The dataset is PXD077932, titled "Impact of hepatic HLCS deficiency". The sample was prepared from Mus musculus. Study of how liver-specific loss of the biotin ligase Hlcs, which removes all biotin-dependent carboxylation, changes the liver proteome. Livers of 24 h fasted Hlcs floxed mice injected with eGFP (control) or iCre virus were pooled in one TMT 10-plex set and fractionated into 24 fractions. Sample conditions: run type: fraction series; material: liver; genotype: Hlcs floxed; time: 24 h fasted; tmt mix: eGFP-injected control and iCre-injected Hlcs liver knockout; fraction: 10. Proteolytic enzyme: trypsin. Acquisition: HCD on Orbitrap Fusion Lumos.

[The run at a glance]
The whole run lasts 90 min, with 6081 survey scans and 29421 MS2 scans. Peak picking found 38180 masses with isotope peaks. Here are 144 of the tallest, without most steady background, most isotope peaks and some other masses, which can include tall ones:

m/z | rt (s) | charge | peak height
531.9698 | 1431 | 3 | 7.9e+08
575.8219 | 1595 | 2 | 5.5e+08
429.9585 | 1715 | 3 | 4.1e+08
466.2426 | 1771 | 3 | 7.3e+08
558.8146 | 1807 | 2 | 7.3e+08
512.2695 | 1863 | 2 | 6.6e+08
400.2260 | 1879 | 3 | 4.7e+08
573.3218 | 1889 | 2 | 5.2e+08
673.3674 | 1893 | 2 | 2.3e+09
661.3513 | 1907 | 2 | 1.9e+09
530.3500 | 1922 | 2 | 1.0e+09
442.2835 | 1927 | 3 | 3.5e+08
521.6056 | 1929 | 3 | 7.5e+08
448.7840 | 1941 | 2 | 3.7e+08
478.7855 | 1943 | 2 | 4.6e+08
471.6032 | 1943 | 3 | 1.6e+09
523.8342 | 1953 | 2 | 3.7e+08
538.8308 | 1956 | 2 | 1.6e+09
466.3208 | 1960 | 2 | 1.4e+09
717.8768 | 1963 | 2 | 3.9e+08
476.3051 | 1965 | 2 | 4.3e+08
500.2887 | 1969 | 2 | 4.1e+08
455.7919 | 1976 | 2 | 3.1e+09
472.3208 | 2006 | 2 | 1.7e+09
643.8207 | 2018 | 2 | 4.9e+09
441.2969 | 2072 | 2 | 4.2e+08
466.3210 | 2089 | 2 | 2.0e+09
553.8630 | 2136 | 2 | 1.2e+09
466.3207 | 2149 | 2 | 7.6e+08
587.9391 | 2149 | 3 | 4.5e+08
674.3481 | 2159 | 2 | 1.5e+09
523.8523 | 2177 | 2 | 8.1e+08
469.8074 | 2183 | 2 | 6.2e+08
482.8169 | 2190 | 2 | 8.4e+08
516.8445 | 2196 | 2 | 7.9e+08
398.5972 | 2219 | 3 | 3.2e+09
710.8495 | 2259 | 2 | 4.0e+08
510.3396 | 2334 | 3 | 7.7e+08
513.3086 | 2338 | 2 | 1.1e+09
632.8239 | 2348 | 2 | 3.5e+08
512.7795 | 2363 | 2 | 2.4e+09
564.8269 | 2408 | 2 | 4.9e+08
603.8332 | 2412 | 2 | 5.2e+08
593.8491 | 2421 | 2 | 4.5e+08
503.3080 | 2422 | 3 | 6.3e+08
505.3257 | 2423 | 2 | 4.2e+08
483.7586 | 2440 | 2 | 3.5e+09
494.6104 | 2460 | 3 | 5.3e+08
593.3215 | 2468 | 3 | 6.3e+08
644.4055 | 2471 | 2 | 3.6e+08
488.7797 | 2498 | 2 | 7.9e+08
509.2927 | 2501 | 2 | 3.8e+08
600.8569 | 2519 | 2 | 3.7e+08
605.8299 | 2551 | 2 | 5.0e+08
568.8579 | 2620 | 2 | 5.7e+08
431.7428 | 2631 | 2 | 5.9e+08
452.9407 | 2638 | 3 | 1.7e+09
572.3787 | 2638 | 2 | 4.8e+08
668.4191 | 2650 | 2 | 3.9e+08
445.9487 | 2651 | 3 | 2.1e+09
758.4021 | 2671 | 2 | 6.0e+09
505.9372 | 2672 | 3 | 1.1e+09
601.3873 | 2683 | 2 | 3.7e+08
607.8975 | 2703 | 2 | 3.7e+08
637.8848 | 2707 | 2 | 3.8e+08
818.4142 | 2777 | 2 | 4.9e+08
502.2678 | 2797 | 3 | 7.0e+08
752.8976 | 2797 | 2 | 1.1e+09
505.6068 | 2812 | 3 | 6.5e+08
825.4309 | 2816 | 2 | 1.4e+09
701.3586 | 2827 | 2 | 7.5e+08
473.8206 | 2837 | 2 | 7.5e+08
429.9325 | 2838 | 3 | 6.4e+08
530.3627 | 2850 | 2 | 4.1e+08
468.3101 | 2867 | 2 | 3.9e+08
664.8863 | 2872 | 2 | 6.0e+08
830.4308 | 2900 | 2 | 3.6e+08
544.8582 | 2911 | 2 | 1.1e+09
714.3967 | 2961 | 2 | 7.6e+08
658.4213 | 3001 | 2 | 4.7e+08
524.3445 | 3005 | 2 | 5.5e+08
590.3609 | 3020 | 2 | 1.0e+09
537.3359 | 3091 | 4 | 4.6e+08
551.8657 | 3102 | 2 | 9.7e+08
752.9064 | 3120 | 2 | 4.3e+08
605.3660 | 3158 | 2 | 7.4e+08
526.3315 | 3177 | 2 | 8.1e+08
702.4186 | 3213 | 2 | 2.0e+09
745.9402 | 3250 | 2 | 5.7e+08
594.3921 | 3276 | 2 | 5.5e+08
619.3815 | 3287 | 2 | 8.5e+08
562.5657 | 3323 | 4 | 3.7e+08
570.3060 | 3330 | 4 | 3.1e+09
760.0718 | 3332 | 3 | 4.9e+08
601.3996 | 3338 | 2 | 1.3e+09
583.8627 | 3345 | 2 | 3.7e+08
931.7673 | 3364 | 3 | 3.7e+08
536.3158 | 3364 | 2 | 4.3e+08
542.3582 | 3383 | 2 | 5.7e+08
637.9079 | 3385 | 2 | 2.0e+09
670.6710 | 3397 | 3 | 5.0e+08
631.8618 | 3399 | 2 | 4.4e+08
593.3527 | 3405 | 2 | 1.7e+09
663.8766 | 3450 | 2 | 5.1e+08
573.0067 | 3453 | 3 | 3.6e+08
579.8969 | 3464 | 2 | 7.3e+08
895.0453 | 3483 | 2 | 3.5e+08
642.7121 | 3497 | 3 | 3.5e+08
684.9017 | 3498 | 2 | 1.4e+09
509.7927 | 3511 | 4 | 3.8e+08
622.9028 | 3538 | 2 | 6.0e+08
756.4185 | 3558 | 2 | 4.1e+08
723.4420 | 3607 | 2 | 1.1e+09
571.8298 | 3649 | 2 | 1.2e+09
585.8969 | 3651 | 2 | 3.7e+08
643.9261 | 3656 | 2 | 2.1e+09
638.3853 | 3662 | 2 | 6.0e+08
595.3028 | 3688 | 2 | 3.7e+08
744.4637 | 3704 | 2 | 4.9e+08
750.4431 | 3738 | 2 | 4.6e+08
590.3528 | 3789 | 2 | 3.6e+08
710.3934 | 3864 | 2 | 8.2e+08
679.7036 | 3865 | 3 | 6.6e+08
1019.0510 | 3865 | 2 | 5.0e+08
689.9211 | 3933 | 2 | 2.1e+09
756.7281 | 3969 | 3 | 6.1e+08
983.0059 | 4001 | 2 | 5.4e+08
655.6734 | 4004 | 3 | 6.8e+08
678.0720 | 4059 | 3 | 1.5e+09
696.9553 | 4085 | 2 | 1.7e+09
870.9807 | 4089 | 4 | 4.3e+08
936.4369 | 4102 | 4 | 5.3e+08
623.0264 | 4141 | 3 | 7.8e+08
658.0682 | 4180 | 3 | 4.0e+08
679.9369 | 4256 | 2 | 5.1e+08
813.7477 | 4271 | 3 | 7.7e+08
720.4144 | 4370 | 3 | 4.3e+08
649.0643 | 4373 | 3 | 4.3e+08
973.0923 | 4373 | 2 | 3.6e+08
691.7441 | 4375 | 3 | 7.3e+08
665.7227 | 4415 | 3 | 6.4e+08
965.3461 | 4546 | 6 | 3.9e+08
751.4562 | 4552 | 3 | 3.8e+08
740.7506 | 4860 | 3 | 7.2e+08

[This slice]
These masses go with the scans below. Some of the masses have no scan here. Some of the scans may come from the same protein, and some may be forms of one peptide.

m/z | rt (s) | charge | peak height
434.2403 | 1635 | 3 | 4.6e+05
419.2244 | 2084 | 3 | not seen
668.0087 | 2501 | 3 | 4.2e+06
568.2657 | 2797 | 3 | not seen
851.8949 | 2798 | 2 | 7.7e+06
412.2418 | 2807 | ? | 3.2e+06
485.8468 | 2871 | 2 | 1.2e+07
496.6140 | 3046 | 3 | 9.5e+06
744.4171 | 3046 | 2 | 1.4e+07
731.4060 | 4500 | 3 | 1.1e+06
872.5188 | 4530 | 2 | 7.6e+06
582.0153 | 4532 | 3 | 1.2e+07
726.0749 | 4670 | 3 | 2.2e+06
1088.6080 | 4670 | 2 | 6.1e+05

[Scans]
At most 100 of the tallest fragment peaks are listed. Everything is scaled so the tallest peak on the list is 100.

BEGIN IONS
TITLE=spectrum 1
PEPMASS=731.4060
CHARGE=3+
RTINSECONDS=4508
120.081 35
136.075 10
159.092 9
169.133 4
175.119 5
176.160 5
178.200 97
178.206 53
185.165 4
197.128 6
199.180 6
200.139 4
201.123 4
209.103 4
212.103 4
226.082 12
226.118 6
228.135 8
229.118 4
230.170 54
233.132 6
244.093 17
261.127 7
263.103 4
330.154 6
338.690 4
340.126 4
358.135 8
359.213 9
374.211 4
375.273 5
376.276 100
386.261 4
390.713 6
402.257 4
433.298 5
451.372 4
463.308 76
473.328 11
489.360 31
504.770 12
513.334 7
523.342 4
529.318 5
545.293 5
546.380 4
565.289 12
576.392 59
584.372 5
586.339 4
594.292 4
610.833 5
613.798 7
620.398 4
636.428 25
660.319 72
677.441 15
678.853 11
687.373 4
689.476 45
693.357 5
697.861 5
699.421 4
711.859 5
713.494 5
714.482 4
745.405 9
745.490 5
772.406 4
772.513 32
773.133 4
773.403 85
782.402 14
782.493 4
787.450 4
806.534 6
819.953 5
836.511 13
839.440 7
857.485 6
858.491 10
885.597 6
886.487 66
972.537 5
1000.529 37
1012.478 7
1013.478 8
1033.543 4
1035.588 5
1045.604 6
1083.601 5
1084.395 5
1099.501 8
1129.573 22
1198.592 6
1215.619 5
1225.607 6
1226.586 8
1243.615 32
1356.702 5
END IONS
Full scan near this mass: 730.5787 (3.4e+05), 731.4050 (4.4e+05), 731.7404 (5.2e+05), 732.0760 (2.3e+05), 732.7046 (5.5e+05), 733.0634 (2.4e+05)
Candidate peptides:
  (tmt)-EWDLLNENIM(ox)LLSK(tmt), 0.99
Protein: 26S proteasome non-ATPase regulatory subunit 12 (Psmd12, Q9D8W5)
Identified fragments: 159.09 immonium W, 200.14 int(LN-CO), 201.12 int(LS), 226.08 int(NE-H2O), 228.14 int(LN), 229.12 int(DL), 230.17 intact tag, 233.13 int(IM(ox)-CO), 244.09 int(NE), 261.13 int(IM(ox)), 340.13 int(NEN-H2O), 358.14 int(NEN), 359.21 b1, 374.21 int(IM(ox)L), 376.28 y1, 463.31 y2, 545.29 b2, 576.39 y3, 660.32 b3, 689.48 y4, 745.41 a4, 772.51 y5-CH4SO, 773.40 b4, 836.51 y5, 858.49 a5, 885.60 y6-CH4SO, 886.49 b5, 972.54 a6, 1000.53 b6, 1129.57 b7, 1215.62 a8, 1225.61 b8-H2O, 1226.59 b8-NH3, 1243.62 b8, 1356.70 b9

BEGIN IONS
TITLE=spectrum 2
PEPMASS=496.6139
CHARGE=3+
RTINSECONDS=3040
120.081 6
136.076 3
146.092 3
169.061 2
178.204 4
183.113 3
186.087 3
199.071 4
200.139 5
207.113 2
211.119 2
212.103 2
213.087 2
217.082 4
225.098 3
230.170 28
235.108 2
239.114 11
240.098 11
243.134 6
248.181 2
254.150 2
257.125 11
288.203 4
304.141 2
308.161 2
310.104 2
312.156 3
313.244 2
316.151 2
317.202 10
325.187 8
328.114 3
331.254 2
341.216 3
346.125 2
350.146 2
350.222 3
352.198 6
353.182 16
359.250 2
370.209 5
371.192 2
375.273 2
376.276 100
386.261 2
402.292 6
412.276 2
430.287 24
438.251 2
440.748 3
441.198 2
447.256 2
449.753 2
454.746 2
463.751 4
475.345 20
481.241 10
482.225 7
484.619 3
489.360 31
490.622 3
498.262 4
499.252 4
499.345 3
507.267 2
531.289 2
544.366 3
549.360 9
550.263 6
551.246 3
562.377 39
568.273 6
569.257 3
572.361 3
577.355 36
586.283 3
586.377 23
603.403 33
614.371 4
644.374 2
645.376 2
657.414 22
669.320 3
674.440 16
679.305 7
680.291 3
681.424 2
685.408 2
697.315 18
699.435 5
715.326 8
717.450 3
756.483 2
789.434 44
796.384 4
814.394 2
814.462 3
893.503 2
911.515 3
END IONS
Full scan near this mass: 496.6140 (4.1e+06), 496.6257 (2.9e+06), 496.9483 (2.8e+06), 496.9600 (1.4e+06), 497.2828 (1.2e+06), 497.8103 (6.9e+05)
Candidate peptides:
  QQIESEVANLK(tmt), 0.99
Protein: COP9 signalosome complex subunit 7a (Cops7a, Q9CZ04)
Identified fragments: 186.09 int(AN), 199.07 int(ES-H2O), 217.08 int(ES), 230.17 intact tag, 239.11 b2-H2O, 240.10 b2-NH3, 243.13 int(IE), 257.13 b2, 316.15 int(SEV), 328.11 int(ESE-H2O), 346.13 int(ESE), 352.20 b3-H2O, 353.18 b3-NH3, 359.25 y1-NH3, 370.21 b3, 371.19 int(QIE), 376.28 y1, 481.24 b4-H2O, 482.23 b4-NH3, 489.36 y2, 499.25 b4, 568.27 b5-H2O, 569.26 b5-NH3, 586.28 b5, 586.38 y3-NH3, 603.40 y3, 657.41 y4-NH3, 674.44 y4, 697.32 b6-H2O, 715.33 b6, 756.48 y5-NH3, 796.38 b7-H2O, 814.39 b7

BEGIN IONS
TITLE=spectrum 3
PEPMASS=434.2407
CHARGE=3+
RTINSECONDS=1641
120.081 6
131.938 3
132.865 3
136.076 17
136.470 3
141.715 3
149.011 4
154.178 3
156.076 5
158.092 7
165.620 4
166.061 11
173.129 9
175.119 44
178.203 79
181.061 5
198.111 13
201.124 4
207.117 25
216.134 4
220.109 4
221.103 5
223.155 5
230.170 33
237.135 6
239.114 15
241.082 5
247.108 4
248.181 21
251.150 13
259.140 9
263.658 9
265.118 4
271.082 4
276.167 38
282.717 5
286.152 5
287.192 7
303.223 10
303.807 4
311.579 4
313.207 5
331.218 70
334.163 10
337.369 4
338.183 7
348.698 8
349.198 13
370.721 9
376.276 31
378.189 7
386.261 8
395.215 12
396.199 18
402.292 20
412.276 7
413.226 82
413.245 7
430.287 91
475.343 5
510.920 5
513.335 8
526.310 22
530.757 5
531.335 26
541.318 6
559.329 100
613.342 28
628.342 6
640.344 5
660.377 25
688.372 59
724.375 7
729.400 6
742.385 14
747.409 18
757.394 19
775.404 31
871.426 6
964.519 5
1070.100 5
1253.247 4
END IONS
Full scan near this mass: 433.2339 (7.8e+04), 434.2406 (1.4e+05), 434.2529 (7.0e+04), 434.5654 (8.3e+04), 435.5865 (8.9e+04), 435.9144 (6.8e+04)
Candidate peptides:
  (tmt)-TVEESLHTR, 0.99
Protein: Calcium and integrin-binding protein 1 (Cib1, Q9Z0F4)
Identified fragments: 158.09 y1-NH3, 173.13 int(SL-CO), 175.12 y1, 198.11 y3-H2O 2+, 201.12 int(SL), 207.12 y3 2+, 221.10 int(HT-H2O), 223.16 int(LH-CO), 230.17 intact tag, 239.11 int(HT), 251.15 int(LH), 259.14 y2-NH3, 263.66 y4 2+, 276.17 y2, 303.22 a1, 331.22 b1, 338.18 int(SLH), 395.22 y3-H2O, 396.20 y3-NH3, 402.29 a2, 412.28 b2-H2O, 413.23 y3, 430.29 b2, 526.31 y4, 531.34 a3, 541.32 b3-H2O, 559.33 b3, 613.34 y5, 660.38 a4, 688.37 b4, 724.38 y6-H2O, 742.39 y6, 747.41 a5, 757.39 b5-H2O, 775.40 b5, 871.43 y7

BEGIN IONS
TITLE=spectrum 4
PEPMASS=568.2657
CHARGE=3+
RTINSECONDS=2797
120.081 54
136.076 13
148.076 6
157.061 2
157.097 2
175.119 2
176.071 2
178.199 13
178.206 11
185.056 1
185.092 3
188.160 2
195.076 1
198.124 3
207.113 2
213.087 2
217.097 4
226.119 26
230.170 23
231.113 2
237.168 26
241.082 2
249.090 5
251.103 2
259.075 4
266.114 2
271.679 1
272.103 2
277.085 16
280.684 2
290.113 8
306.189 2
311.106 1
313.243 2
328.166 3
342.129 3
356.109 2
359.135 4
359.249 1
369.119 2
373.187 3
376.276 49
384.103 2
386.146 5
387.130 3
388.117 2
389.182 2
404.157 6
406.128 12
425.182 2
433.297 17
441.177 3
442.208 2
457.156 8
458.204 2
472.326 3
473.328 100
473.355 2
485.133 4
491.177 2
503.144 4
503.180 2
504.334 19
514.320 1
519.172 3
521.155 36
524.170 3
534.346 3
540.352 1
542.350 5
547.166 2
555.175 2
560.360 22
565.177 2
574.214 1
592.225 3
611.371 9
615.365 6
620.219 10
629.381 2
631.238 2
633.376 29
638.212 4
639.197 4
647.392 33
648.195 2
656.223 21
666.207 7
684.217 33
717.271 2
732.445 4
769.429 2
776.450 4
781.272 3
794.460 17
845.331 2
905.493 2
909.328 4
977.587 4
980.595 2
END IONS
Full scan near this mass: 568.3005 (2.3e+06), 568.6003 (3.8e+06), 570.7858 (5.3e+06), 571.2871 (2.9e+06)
Candidate peptides:
  M(ox)EEDYPQFSSPK(tmt), 0.99
Protein: Alpha-2-antiplasmin (Serpinf2, Q61247)
Identified fragments: 120.08 immonium F, 136.08 immonium Y, 157.10 int(SP-CO), 185.09 int(SP), 198.12 int(PQ-CO), 213.09 b2-CH4SO, 226.12 int(PQ), 230.17 intact tag, 237.17 y2 2+, 249.09 a2, 259.08 b2-H2O, 271.68 y3-H2O 2+, 277.09 b2, 280.68 y3 2+, 342.13 b3-CH4SO, 359.25 y1-NH3, 373.19 int(PQF), 376.28 y1, 388.12 b3-H2O, 389.18 int(YPQ), 406.13 b3, 457.16 b4-CH4SO, 473.33 y2, 503.14 b4-H2O, 521.16 b4, 542.35 y3-H2O, 560.36 y3, 620.22 b5-CH4SO, 629.38 y4-H2O, 647.39 y4, 656.22 a5, 666.21 b5-H2O, 684.22 b5, 717.27 b6-CH4SO, 776.45 y5-H2O, 781.27 b6, 794.46 y5, 845.33 b7-CH4SO, 905.49 y6-NH3, 909.33 b7

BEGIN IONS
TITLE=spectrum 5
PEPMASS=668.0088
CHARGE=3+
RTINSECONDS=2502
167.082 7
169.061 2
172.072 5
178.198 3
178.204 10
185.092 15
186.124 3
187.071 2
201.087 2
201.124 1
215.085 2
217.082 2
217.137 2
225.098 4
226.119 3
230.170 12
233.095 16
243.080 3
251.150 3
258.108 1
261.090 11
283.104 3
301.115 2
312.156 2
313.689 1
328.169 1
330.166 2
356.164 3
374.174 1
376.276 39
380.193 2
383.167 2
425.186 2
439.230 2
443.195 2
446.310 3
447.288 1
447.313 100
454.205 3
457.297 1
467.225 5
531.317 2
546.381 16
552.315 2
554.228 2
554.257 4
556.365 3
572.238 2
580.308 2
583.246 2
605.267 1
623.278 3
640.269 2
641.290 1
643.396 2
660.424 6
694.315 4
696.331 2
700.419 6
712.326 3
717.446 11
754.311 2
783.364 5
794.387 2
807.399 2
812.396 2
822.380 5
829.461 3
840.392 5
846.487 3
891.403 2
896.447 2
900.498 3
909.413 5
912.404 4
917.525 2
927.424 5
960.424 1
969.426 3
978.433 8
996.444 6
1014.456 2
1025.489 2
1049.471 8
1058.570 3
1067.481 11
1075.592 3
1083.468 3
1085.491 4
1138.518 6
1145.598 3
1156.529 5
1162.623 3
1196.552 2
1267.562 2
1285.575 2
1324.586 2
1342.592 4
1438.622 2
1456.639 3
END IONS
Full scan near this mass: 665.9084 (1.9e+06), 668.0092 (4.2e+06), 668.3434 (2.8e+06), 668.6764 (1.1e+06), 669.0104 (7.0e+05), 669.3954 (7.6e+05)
Candidate peptides:
  EMISELHSSAAEGNVAK(tmt), 0.99
Protein: NAD-capped RNA hydrolase NUDT12 (Nudt12, Q9DCN1)
Identified fragments: 169.06 int(EG-H2O), 172.07 int(GN), 187.07 int(EG), 201.09 int(AE), 201.12 int(IS), 217.08 int(SE), 225.10 int(HS), 230.17 intact tag, 233.10 a2, 243.08 b2-H2O, 251.15 int(LH), 258.11 int(AEG), 261.09 b2, 283.10 int(EGN-H2O), 301.12 int(EGN), 312.16 int(ISE-H2O), 330.17 int(ISE), 356.16 b3-H2O, 374.17 b3, 376.28 y1, 380.19 int(ELH), 383.17 int(HSSA), 443.20 b4-H2O, 447.31 y2, 467.23 int(SELH), 546.38 y3, 572.24 b5-H2O, 643.40 y4-NH3, 660.42 y4, 700.42 y5-NH3, 717.45 y5, 812.40 a7, 822.38 b7-H2O, 829.46 y6-NH3, 840.39 b7, 846.49 y6, 900.50 y7-NH3, 909.41 b8-H2O, 917.53 y7, 927.42 b8, 996.44 b9-H2O, 1014.46 b9, 1058.57 y9-NH3, 1067.48 b10-H2O, 1075.59 y9, 1085.49 b10, 1138.52 b11-H2O, 1145.60 y10-NH3, 1156.53 b11, 1162.62 y10, 1267.56 b12-H2O, 1285.58 b12, 1324.59 b13-H2O, 1342.59 b13, 1438.62 b14-H2O, 1456.64 b14

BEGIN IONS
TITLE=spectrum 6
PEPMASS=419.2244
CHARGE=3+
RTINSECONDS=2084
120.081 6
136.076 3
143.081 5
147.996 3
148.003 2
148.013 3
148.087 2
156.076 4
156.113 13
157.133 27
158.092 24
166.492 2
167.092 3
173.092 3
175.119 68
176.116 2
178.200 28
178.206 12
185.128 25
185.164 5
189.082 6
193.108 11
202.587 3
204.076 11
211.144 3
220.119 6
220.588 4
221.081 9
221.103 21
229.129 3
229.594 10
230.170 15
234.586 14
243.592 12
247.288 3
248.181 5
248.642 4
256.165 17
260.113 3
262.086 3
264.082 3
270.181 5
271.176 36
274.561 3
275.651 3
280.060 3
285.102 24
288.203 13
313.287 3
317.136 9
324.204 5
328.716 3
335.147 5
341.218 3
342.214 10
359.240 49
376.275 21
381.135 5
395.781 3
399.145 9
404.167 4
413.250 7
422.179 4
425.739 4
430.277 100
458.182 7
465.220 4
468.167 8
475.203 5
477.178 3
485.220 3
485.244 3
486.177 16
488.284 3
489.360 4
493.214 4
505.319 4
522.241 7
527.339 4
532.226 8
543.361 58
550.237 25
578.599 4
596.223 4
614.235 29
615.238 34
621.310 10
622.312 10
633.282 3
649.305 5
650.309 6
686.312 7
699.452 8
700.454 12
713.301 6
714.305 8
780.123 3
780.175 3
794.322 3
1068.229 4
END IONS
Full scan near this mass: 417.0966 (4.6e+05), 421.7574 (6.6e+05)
Candidate peptides:
  HM(ox)NSAGVLAALR, 0.95
Protein: 3'(2'),5'-bisphosphate nucleotidase 1 (Bpnt1, Q9Z0S1)
Identified fragments: 143.08 int(AA), 157.13 int(LA-CO), 158.09 y1-NH3, 175.12 y1, 185.13 int(LA), 221.10 b2-CH4SO, 234.59 b4-H2O 2+, 243.59 b4 2+, 256.17 int(LAA), 262.09 int(M(ox)N), 270.18 int(GVL), 271.18 y2-NH3, 285.10 b2, 288.20 y2, 335.15 b3-CH4SO, 341.22 int(AGVL), 342.21 y3-NH3, 359.24 y3, 381.14 b3-H2O, 399.15 b3, 413.25 y4-NH3, 422.18 b4-CH4SO, 430.28 y4, 458.18 a4, 468.17 b4-H2O, 486.18 b4, 493.21 b5-CH4SO, 543.36 y5, 550.24 b6-CH4SO, 596.22 b6-H2O, 614.24 b6, 649.31 b7-CH4SO, 699.45 y7, 713.30 b7

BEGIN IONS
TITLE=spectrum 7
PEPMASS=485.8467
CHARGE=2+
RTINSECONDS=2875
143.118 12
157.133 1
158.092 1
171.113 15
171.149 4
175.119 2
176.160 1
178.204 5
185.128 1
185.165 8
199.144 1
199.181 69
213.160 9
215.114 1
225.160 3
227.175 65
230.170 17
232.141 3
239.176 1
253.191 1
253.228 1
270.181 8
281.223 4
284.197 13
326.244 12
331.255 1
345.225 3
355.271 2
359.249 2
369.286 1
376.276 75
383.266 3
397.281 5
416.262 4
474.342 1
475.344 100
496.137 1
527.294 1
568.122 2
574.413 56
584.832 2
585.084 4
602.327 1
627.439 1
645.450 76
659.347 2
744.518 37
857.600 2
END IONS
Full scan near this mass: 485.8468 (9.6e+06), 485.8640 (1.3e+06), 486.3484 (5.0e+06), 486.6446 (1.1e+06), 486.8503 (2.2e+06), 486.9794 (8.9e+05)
Candidate peptides:
  ILVAVVK(tmt), 0.99
Protein: 26S proteasome non-ATPase regulatory subunit 12 (Psmd12, Q9D8W5) (or a close relative)
Identified fragments: 143.12 int(VA-CO), 171.11 int(VA), 171.15 int(VV-CO), 185.17 int(LV-CO), 199.14 int(VV), 199.18 a2, 213.16 int(LV), 227.18 b2, 230.17 intact tag, 270.18 int(VAV), 284.20 int(LVA), 326.24 b3, 359.25 y1-NH3, 369.29 a4, 376.28 y1, 383.27 int(LVAV), 397.28 b4, 475.34 y2, 574.41 y3, 627.44 y4-H2O, 645.45 y4, 744.52 y5, 857.60 y6

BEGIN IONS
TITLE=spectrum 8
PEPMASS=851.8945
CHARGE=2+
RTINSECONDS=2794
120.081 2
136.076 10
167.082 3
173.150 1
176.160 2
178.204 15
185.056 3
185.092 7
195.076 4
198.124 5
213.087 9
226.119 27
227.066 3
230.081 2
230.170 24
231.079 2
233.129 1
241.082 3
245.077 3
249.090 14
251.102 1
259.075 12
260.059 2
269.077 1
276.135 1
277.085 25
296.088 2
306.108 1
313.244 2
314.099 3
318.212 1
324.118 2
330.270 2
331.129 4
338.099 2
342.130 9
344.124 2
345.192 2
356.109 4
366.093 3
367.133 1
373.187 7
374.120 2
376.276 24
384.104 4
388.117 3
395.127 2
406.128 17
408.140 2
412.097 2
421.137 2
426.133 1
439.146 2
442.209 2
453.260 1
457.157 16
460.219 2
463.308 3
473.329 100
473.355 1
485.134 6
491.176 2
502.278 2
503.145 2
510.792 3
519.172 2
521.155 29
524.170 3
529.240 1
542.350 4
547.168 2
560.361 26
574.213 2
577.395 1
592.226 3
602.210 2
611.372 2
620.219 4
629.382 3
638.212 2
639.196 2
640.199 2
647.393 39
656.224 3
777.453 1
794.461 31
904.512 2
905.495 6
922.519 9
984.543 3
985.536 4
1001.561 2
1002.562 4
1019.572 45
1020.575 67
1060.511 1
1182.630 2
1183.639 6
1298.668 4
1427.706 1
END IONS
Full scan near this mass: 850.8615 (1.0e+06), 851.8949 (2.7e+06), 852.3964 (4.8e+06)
Same neutral mass as scan 4, in a different charge state and at about the same time. Recurring here: scan 4's b2, b3, b4, y1, y2, y3, y4 and y5.
Candidate peptides:
  M(ox)EEDYPQFSSPK(tmt), 0.99
Protein: Alpha-2-antiplasmin (Serpinf2, Q61247)
Identified fragments: 120.08 immonium F, 136.08 immonium Y, 167.08 int(SP-H2O), 185.09 int(SP), 198.12 int(PQ-CO), 213.09 b2-CH4SO, 226.12 int(PQ), 227.07 int(ED-H2O), 230.17 intact tag, 245.08 int(ED), 249.09 a2, 259.08 b2-H2O, 276.14 int(QF), 277.09 b2, 342.13 b3-CH4SO, 356.11 int(EED-H2O), 373.19 int(PQF), 374.12 int(EED), 376.28 y1, 388.12 b3-H2O, 406.13 b3, 408.14 int(EDY), 457.16 b4-CH4SO, 460.22 int(PQFS), 473.33 y2, 503.15 b4-H2O, 521.16 b4, 542.35 y3-H2O, 560.36 y3, 620.22 b5-CH4SO, 629.38 y4-H2O, 647.39 y4, 794.46 y5, 904.51 y6-H2O, 905.50 y6-NH3, 922.52 y6, 1001.56 y7-H2O, 1019.57 y7, 1182.63 y8

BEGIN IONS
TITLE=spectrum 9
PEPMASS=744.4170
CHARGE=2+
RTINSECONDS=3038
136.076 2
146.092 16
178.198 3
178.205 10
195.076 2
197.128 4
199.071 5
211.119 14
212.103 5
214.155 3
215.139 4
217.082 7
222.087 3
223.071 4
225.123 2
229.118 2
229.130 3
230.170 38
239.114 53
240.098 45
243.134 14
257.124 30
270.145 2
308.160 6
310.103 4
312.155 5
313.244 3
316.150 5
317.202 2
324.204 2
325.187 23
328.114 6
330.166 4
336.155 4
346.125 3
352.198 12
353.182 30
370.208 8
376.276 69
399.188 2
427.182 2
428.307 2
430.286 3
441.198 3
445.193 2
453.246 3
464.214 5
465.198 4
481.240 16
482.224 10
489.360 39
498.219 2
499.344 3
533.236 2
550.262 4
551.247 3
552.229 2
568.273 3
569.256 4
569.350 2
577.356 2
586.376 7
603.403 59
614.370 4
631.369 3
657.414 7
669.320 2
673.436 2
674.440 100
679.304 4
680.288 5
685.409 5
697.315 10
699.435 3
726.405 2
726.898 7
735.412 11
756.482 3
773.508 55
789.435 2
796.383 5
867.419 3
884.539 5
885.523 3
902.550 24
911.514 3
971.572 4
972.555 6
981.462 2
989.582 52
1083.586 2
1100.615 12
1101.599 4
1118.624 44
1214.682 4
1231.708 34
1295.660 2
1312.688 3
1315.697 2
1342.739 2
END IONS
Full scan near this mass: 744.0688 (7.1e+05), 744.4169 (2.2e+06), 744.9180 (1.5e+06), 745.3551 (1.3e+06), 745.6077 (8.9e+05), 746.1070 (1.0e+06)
Same neutral mass as scan 2, in a different charge state and at about the same time. The peaks in common include that scan's b2, b3, y1, y2, y3 and y4.
Candidate peptides:
  QQIESEVANLK(tmt), 0.99
Protein: COP9 signalosome complex subunit 7a (Cops7a, Q9CZ04)
Identified fragments: 199.07 int(ES-H2O), 215.14 int(IE-CO), 217.08 int(ES), 225.12 int(IE-H2O), 229.12 int(EV), 229.13 a2, 230.17 intact tag, 239.11 b2-H2O, 240.10 b2-NH3, 243.13 int(IE), 257.12 b2, 312.16 int(IES-H2O), 316.15 int(SEV), 328.11 int(ESE-H2O), 330.17 int(IES), 346.13 int(ESE), 352.20 b3-H2O, 353.18 b3-NH3, 370.21 b3, 376.28 y1, 445.19 int(ESEV), 481.24 b4-H2O, 482.22 b4-NH3, 489.36 y2, 568.27 b5-H2O, 569.26 b5-NH3, 586.38 y3-NH3, 603.40 y3, 657.41 y4-NH3, 674.44 y4, 697.32 b6-H2O, 735.41 prec-H2O 2+, 756.48 y5-NH3, 773.51 y5, 796.38 b7-H2O, 867.42 b8-H2O, 884.54 y6-H2O, 885.52 y6-NH3, 902.55 y6, 971.57 y7-H2O, 972.56 y7-NH3, 981.46 b9-H2O, 989.58 y7, 1100.62 y8-H2O, 1101.60 y8-NH3, 1118.62 y8, 1214.68 y9-NH3, 1231.71 y9, 1342.74 y10-NH3

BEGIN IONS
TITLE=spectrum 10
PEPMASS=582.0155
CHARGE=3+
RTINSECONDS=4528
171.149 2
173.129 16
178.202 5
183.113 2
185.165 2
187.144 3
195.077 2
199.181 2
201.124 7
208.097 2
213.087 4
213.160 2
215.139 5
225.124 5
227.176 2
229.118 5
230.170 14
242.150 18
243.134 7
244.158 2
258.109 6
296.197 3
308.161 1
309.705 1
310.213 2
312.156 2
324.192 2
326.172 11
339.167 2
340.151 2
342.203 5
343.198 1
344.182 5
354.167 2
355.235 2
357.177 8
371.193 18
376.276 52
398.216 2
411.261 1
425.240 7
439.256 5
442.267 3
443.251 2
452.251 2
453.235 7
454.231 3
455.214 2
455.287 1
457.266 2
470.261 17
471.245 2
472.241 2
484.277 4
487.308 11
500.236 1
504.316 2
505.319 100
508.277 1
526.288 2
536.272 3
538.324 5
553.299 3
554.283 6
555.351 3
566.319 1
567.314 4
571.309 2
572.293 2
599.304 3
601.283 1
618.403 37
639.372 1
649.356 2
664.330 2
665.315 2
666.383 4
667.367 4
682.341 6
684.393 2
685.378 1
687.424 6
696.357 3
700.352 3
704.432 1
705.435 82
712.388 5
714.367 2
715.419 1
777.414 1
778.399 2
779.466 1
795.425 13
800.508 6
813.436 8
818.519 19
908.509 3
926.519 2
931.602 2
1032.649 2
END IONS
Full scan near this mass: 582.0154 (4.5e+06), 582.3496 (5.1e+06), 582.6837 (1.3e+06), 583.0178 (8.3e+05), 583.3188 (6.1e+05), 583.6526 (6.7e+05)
Candidate peptides:
  LQEVIETLLSLEK(tmt), 0.99
Protein: 26S proteasome non-ATPase regulatory subunit 12 (Psmd12, Q9D8W5)
Identified fragments: 173.13 int(LS-CO), 183.11 int(LS-H2O), 185.17 int(VI-CO), 187.14 int(TL-CO), 199.18 int(LL-CO), 201.12 int(LS), 213.16 int(VI), 215.14 int(TL), 225.12 b2-NH3, 227.18 int(LL), 229.12 int(EV), 230.17 intact tag, 242.15 b2, 243.13 int(IE), 244.16 y2-H2O 2+, 258.11 int(QE), 309.71 y3 2+, 324.19 int(EVI-H2O), 326.17 int(IET-H2O), 339.17 int(QEV-H2O), 342.20 int(EVI), 343.20 a3, 344.18 int(IET), 354.17 b3-NH3, 357.18 int(QEV), 371.19 b3, 376.28 y1, 442.27 a4, 443.25 int(VIET), 452.25 b4-H2O, 453.24 b4-NH3, 457.27 int(IETL), 470.26 b4, 471.25 int(EVIE), 487.31 y2-H2O, 505.32 y2, 566.32 b5-NH3, 618.40 y3, 684.39 a6, 687.42 y10 2+, 705.44 y4, 712.39 b6, 795.43 b7-H2O, 800.51 y5-H2O, 813.44 b7, 818.52 y5, 908.51 b8-H2O, 926.52 b8, 931.60 y6, 1032.65 y7

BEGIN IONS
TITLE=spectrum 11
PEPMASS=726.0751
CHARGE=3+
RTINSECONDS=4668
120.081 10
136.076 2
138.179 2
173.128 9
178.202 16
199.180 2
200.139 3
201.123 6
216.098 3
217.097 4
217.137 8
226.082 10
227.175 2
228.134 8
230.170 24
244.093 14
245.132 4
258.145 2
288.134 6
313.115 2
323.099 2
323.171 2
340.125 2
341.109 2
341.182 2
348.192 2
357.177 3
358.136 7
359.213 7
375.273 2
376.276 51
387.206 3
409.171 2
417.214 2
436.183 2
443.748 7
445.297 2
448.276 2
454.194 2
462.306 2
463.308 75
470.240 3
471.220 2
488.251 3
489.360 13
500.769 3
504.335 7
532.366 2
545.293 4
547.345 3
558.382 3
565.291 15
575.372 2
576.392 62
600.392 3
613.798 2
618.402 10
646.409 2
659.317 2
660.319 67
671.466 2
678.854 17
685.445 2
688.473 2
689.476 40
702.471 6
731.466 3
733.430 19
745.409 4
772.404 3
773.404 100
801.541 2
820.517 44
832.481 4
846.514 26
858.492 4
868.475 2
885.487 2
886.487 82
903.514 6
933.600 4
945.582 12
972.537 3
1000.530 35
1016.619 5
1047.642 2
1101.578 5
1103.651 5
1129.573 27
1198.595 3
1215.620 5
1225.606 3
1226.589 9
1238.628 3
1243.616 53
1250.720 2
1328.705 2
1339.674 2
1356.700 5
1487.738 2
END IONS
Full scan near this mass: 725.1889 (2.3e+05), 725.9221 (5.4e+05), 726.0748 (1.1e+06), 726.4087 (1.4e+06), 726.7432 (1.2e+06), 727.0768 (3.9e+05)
Compared with scan 1, this peptide measures about 15.99 Da lighter. The peaks in common include that scan's b6, b7, b8, b9, y1, y2, y3 and y4. Shifted by that mass: that scan's y5 to 820.52.
Candidate peptides:
  (tmt)-EWDLLNENIMLLSK(tmt), 0.99
Protein: 26S proteasome non-ATPase regulatory subunit 12 (Psmd12, Q9D8W5)
Identified fragments: 173.13 int(LS-CO), 199.18 int(LL-CO), 200.14 int(LN-CO), 201.12 int(LS), 216.10 int(NE-CO), 217.14 int(IM-CO), 226.08 int(NE-H2O), 227.18 int(LL), 228.13 int(LN), 230.17 intact tag, 244.09 int(NE), 245.13 int(IM), 340.13 int(NEN-H2O), 357.18 int(LNE), 358.14 int(NEN), 359.21 b1, 376.28 y1, 445.30 y2-H2O, 463.31 y2, 471.22 int(LNEN), 545.29 b2, 558.38 y3-H2O, 576.39 y3, 660.32 b3, 671.47 y4-H2O, 689.48 y4, 745.41 a4, 773.40 b4, 820.52 y5, 858.49 a5, 868.48 b5-H2O, 886.49 b5, 933.60 y6, 972.54 a6, 1000.53 b6, 1047.64 y7, 1101.58 a7, 1129.57 b7, 1215.62 a8, 1225.61 b8-H2O, 1226.59 b8-NH3, 1243.62 b8, 1328.71 a9, 1339.67 b9-NH3, 1356.70 b9, 1487.74 b10

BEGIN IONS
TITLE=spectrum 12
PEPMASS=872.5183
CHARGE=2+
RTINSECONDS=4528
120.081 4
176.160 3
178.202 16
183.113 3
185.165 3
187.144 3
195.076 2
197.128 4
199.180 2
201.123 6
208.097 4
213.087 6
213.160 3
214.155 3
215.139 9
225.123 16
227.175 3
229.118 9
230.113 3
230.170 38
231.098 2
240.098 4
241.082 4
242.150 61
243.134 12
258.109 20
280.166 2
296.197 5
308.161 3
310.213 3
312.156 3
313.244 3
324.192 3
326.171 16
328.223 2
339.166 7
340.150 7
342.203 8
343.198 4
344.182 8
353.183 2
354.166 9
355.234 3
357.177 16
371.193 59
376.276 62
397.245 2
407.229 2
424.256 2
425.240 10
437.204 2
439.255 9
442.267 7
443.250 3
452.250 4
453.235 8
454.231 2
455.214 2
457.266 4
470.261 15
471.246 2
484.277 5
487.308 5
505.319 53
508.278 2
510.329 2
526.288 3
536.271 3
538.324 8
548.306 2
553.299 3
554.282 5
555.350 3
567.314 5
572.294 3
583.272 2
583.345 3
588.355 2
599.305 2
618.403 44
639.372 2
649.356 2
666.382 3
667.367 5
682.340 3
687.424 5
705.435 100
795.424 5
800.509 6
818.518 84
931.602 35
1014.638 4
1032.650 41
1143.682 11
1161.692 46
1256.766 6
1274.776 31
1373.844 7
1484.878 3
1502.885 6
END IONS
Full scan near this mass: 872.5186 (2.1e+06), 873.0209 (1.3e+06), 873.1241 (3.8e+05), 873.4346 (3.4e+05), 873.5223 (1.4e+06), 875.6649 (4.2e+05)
Same neutral mass as scan 10, at another charge and at about the same time. Shared peaks include that scan's y1, y2, y3, y4, y5, y6, y7 and y10 2+.
Candidate peptides:
  LQEVIETLLSLEK(tmt), 0.99
Protein: 26S proteasome non-ATPase regulatory subunit 12 (Psmd12, Q9D8W5)
Identified fragments: 183.11 int(LS-H2O), 185.17 int(VI-CO), 187.14 int(TL-CO), 197.13 int(TL-H2O), 199.18 int(LL-CO), 201.12 int(LS), 213.09 int(ET-H2O), 213.16 int(VI), 214.16 a2, 215.14 int(TL), 225.12 b2-NH3, 227.18 int(LL), 229.12 int(EV), 230.11 int(QE-CO), 230.17 intact tag, 231.10 int(ET), 240.10 int(QE-H2O), 242.15 b2, 243.13 int(IE), 258.11 int(QE), 310.21 int(TLL-H2O), 324.19 int(EVI-H2O), 326.17 int(IET-H2O), 328.22 int(TLL), 339.17 int(QEV-H2O), 342.20 int(EVI), 343.20 a3, 344.18 int(IET), 353.18 b3-H2O, 354.17 b3-NH3, 357.18 int(QEV), 371.19 b3, 376.28 y1, 442.27 a4, 443.25 int(VIET), 452.25 b4-H2O, 453.24 b4-NH3, 457.27 int(IETL), 470.26 b4, 471.25 int(EVIE), 487.31 y2-H2O, 505.32 y2, 555.35 a5, 583.35 b5, 618.40 y3, 687.42 y10 2+, 705.44 y4, 795.42 b7-H2O, 800.51 y5-H2O, 818.52 y5, 931.60 y6, 1014.64 y7-H2O, 1032.65 y7, 1143.68 y8-H2O, 1161.69 y8, 1256.77 y9-H2O, 1274.78 y9, 1373.84 y10, 1484.88 y11-H2O, 1502.89 y11

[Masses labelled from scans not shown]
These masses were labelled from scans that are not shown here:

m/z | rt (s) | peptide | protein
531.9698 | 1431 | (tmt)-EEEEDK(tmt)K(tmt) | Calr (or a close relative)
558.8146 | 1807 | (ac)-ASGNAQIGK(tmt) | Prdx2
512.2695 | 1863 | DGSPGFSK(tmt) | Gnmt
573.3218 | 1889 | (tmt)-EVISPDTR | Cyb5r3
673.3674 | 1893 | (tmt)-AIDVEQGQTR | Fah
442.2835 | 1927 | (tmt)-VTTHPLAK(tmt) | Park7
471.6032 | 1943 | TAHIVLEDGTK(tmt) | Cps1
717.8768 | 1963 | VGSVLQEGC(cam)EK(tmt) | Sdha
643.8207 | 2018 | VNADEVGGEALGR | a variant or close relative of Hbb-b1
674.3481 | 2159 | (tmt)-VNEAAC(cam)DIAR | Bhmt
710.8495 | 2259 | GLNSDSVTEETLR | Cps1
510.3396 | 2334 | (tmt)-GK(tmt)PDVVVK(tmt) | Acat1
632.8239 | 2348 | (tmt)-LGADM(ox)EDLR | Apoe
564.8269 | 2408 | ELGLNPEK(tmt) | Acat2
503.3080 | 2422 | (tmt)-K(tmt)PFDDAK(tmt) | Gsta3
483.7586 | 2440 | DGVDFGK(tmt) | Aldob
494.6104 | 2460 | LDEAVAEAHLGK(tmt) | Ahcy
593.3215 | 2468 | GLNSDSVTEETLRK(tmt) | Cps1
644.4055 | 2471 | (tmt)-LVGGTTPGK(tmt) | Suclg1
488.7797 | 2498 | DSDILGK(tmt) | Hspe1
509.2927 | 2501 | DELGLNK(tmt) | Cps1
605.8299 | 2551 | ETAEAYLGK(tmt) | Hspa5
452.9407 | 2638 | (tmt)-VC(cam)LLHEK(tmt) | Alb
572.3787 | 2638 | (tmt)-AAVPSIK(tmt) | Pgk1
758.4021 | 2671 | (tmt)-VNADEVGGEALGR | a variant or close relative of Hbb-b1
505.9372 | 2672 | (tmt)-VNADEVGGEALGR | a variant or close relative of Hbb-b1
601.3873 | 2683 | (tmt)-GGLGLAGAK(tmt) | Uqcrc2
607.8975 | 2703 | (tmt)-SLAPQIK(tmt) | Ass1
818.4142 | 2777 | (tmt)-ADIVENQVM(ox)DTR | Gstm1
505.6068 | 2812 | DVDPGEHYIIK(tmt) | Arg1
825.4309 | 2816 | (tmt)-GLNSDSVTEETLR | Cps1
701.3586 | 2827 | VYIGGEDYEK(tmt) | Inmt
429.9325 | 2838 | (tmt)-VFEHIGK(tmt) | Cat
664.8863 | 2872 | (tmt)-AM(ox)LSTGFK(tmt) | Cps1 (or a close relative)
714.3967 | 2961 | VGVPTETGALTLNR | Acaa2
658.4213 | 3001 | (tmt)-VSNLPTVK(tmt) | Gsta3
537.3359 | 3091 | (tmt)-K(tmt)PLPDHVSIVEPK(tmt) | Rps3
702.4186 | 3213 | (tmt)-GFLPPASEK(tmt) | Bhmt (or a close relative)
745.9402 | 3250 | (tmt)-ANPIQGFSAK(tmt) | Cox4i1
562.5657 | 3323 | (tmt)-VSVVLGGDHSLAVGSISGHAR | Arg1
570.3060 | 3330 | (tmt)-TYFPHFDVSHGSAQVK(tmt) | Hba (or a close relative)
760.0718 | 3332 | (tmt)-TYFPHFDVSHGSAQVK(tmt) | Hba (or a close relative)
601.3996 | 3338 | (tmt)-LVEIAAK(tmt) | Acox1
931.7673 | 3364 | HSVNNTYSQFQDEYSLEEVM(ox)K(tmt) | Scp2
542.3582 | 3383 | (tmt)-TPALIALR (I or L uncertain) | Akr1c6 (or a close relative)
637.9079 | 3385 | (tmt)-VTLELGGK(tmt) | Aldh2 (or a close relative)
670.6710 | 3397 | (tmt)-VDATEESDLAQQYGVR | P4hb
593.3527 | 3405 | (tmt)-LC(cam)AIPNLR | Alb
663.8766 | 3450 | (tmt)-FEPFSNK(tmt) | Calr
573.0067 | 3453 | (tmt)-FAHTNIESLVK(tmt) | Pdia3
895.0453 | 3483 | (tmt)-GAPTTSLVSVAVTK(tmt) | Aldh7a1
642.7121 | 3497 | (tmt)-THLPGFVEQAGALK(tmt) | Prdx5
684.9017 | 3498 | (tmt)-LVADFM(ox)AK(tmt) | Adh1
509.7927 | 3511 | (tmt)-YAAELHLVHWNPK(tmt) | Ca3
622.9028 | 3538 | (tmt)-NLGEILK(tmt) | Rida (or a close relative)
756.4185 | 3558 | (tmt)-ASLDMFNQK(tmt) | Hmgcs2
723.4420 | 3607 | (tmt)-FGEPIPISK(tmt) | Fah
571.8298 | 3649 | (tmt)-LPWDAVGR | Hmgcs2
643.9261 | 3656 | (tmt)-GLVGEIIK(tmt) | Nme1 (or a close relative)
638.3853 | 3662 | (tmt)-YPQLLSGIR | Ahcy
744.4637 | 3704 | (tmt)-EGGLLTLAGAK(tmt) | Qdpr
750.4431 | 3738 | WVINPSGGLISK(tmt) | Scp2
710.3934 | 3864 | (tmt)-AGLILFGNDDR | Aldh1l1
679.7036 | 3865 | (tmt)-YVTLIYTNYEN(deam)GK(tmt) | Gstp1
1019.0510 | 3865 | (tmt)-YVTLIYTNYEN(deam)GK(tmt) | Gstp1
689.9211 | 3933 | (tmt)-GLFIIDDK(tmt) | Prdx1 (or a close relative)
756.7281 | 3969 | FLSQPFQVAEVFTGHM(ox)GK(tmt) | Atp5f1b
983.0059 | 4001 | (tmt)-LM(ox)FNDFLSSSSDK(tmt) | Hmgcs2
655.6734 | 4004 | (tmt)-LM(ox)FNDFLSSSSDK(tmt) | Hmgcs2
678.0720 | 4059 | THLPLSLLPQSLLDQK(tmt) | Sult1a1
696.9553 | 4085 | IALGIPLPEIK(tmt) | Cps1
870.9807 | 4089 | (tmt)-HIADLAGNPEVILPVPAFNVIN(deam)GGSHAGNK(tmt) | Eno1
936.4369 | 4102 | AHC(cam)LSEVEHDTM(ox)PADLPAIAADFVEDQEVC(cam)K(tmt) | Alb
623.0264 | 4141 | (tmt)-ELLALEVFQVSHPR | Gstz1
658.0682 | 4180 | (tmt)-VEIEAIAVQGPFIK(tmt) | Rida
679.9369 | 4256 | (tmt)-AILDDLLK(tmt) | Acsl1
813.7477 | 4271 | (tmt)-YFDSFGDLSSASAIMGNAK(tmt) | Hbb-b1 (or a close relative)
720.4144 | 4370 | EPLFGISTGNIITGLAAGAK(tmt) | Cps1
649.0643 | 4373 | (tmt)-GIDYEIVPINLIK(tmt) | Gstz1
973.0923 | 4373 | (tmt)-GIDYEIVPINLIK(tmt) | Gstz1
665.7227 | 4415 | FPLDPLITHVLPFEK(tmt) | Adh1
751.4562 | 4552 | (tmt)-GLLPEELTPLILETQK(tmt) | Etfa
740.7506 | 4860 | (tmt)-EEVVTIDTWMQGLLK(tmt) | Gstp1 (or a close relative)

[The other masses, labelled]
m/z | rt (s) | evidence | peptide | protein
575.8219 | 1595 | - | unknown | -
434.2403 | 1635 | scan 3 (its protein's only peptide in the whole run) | (tmt)-TVEESLHTR | Cib1 (rests on one peptide)
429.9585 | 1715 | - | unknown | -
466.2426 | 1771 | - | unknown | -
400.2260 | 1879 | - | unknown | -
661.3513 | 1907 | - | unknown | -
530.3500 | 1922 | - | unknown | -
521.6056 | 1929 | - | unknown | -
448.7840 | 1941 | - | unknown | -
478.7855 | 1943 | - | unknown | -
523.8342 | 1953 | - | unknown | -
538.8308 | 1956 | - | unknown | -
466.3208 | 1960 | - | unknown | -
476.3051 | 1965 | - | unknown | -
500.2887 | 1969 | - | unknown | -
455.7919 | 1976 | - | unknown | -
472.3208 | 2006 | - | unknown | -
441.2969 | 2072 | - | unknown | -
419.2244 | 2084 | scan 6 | HM(ox)NSAGVLAALR | Bpnt1
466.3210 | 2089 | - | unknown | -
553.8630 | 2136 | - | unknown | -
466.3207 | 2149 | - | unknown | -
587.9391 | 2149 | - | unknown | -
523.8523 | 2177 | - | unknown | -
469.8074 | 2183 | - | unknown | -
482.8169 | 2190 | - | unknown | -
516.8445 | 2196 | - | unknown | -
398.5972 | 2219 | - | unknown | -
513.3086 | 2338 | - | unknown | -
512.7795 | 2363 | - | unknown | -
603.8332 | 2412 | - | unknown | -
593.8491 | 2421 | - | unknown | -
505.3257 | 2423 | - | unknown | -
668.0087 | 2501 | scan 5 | EMISELHSSAAEGNVAK(tmt) | Nudt12
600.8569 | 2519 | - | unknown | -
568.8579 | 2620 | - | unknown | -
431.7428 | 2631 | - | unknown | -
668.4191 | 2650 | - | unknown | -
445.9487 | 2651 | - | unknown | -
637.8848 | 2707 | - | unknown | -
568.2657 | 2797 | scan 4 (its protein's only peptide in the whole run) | M(ox)EEDYPQFSSPK(tmt) | Serpinf2 (rests on one peptide)
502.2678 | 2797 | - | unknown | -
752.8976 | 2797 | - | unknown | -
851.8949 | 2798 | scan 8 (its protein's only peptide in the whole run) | M(ox)EEDYPQFSSPK(tmt) | Serpinf2 (rests on one peptide)
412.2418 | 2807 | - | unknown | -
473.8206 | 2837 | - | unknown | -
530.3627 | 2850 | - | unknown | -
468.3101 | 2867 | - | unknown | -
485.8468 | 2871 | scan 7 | ILVAVVK(tmt) | Psmd12 (or a close relative)
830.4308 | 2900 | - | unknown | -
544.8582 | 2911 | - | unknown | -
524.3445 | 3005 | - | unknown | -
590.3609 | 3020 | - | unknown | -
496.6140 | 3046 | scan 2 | QQIESEVANLK(tmt) | Cops7a
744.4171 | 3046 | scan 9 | QQIESEVANLK(tmt) | Cops7a
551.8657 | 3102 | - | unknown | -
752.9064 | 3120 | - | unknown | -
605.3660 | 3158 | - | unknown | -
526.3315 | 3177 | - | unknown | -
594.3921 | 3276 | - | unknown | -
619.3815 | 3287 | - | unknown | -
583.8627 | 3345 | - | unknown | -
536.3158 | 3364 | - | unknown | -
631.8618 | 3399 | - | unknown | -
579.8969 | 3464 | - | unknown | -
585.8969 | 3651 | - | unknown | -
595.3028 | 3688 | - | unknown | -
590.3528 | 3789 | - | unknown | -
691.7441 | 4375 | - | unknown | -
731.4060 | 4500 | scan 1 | (tmt)-EWDLLNENIM(ox)LLSK(tmt) | Psmd12
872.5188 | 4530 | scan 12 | LQEVIETLLSLEK(tmt) | Psmd12
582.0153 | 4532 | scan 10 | LQEVIETLLSLEK(tmt) | Psmd12
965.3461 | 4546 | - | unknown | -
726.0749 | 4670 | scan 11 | (tmt)-EWDLLNENIMLLSK(tmt) | Psmd12
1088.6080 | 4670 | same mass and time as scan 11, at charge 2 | (tmt)-EWDLLNENIMLLSK(tmt) | Psmd12

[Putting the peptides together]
- Scans 1, 7, 10, 11 and 12: 3 peptides of 26S proteasome non-ATPase regulatory subunit 12 (Psmd12, Q9D8W5). These scans cover residues 40-52, 66-72 and 79-92 of its 456 residues. 1 of the peptides could also come from a close relative.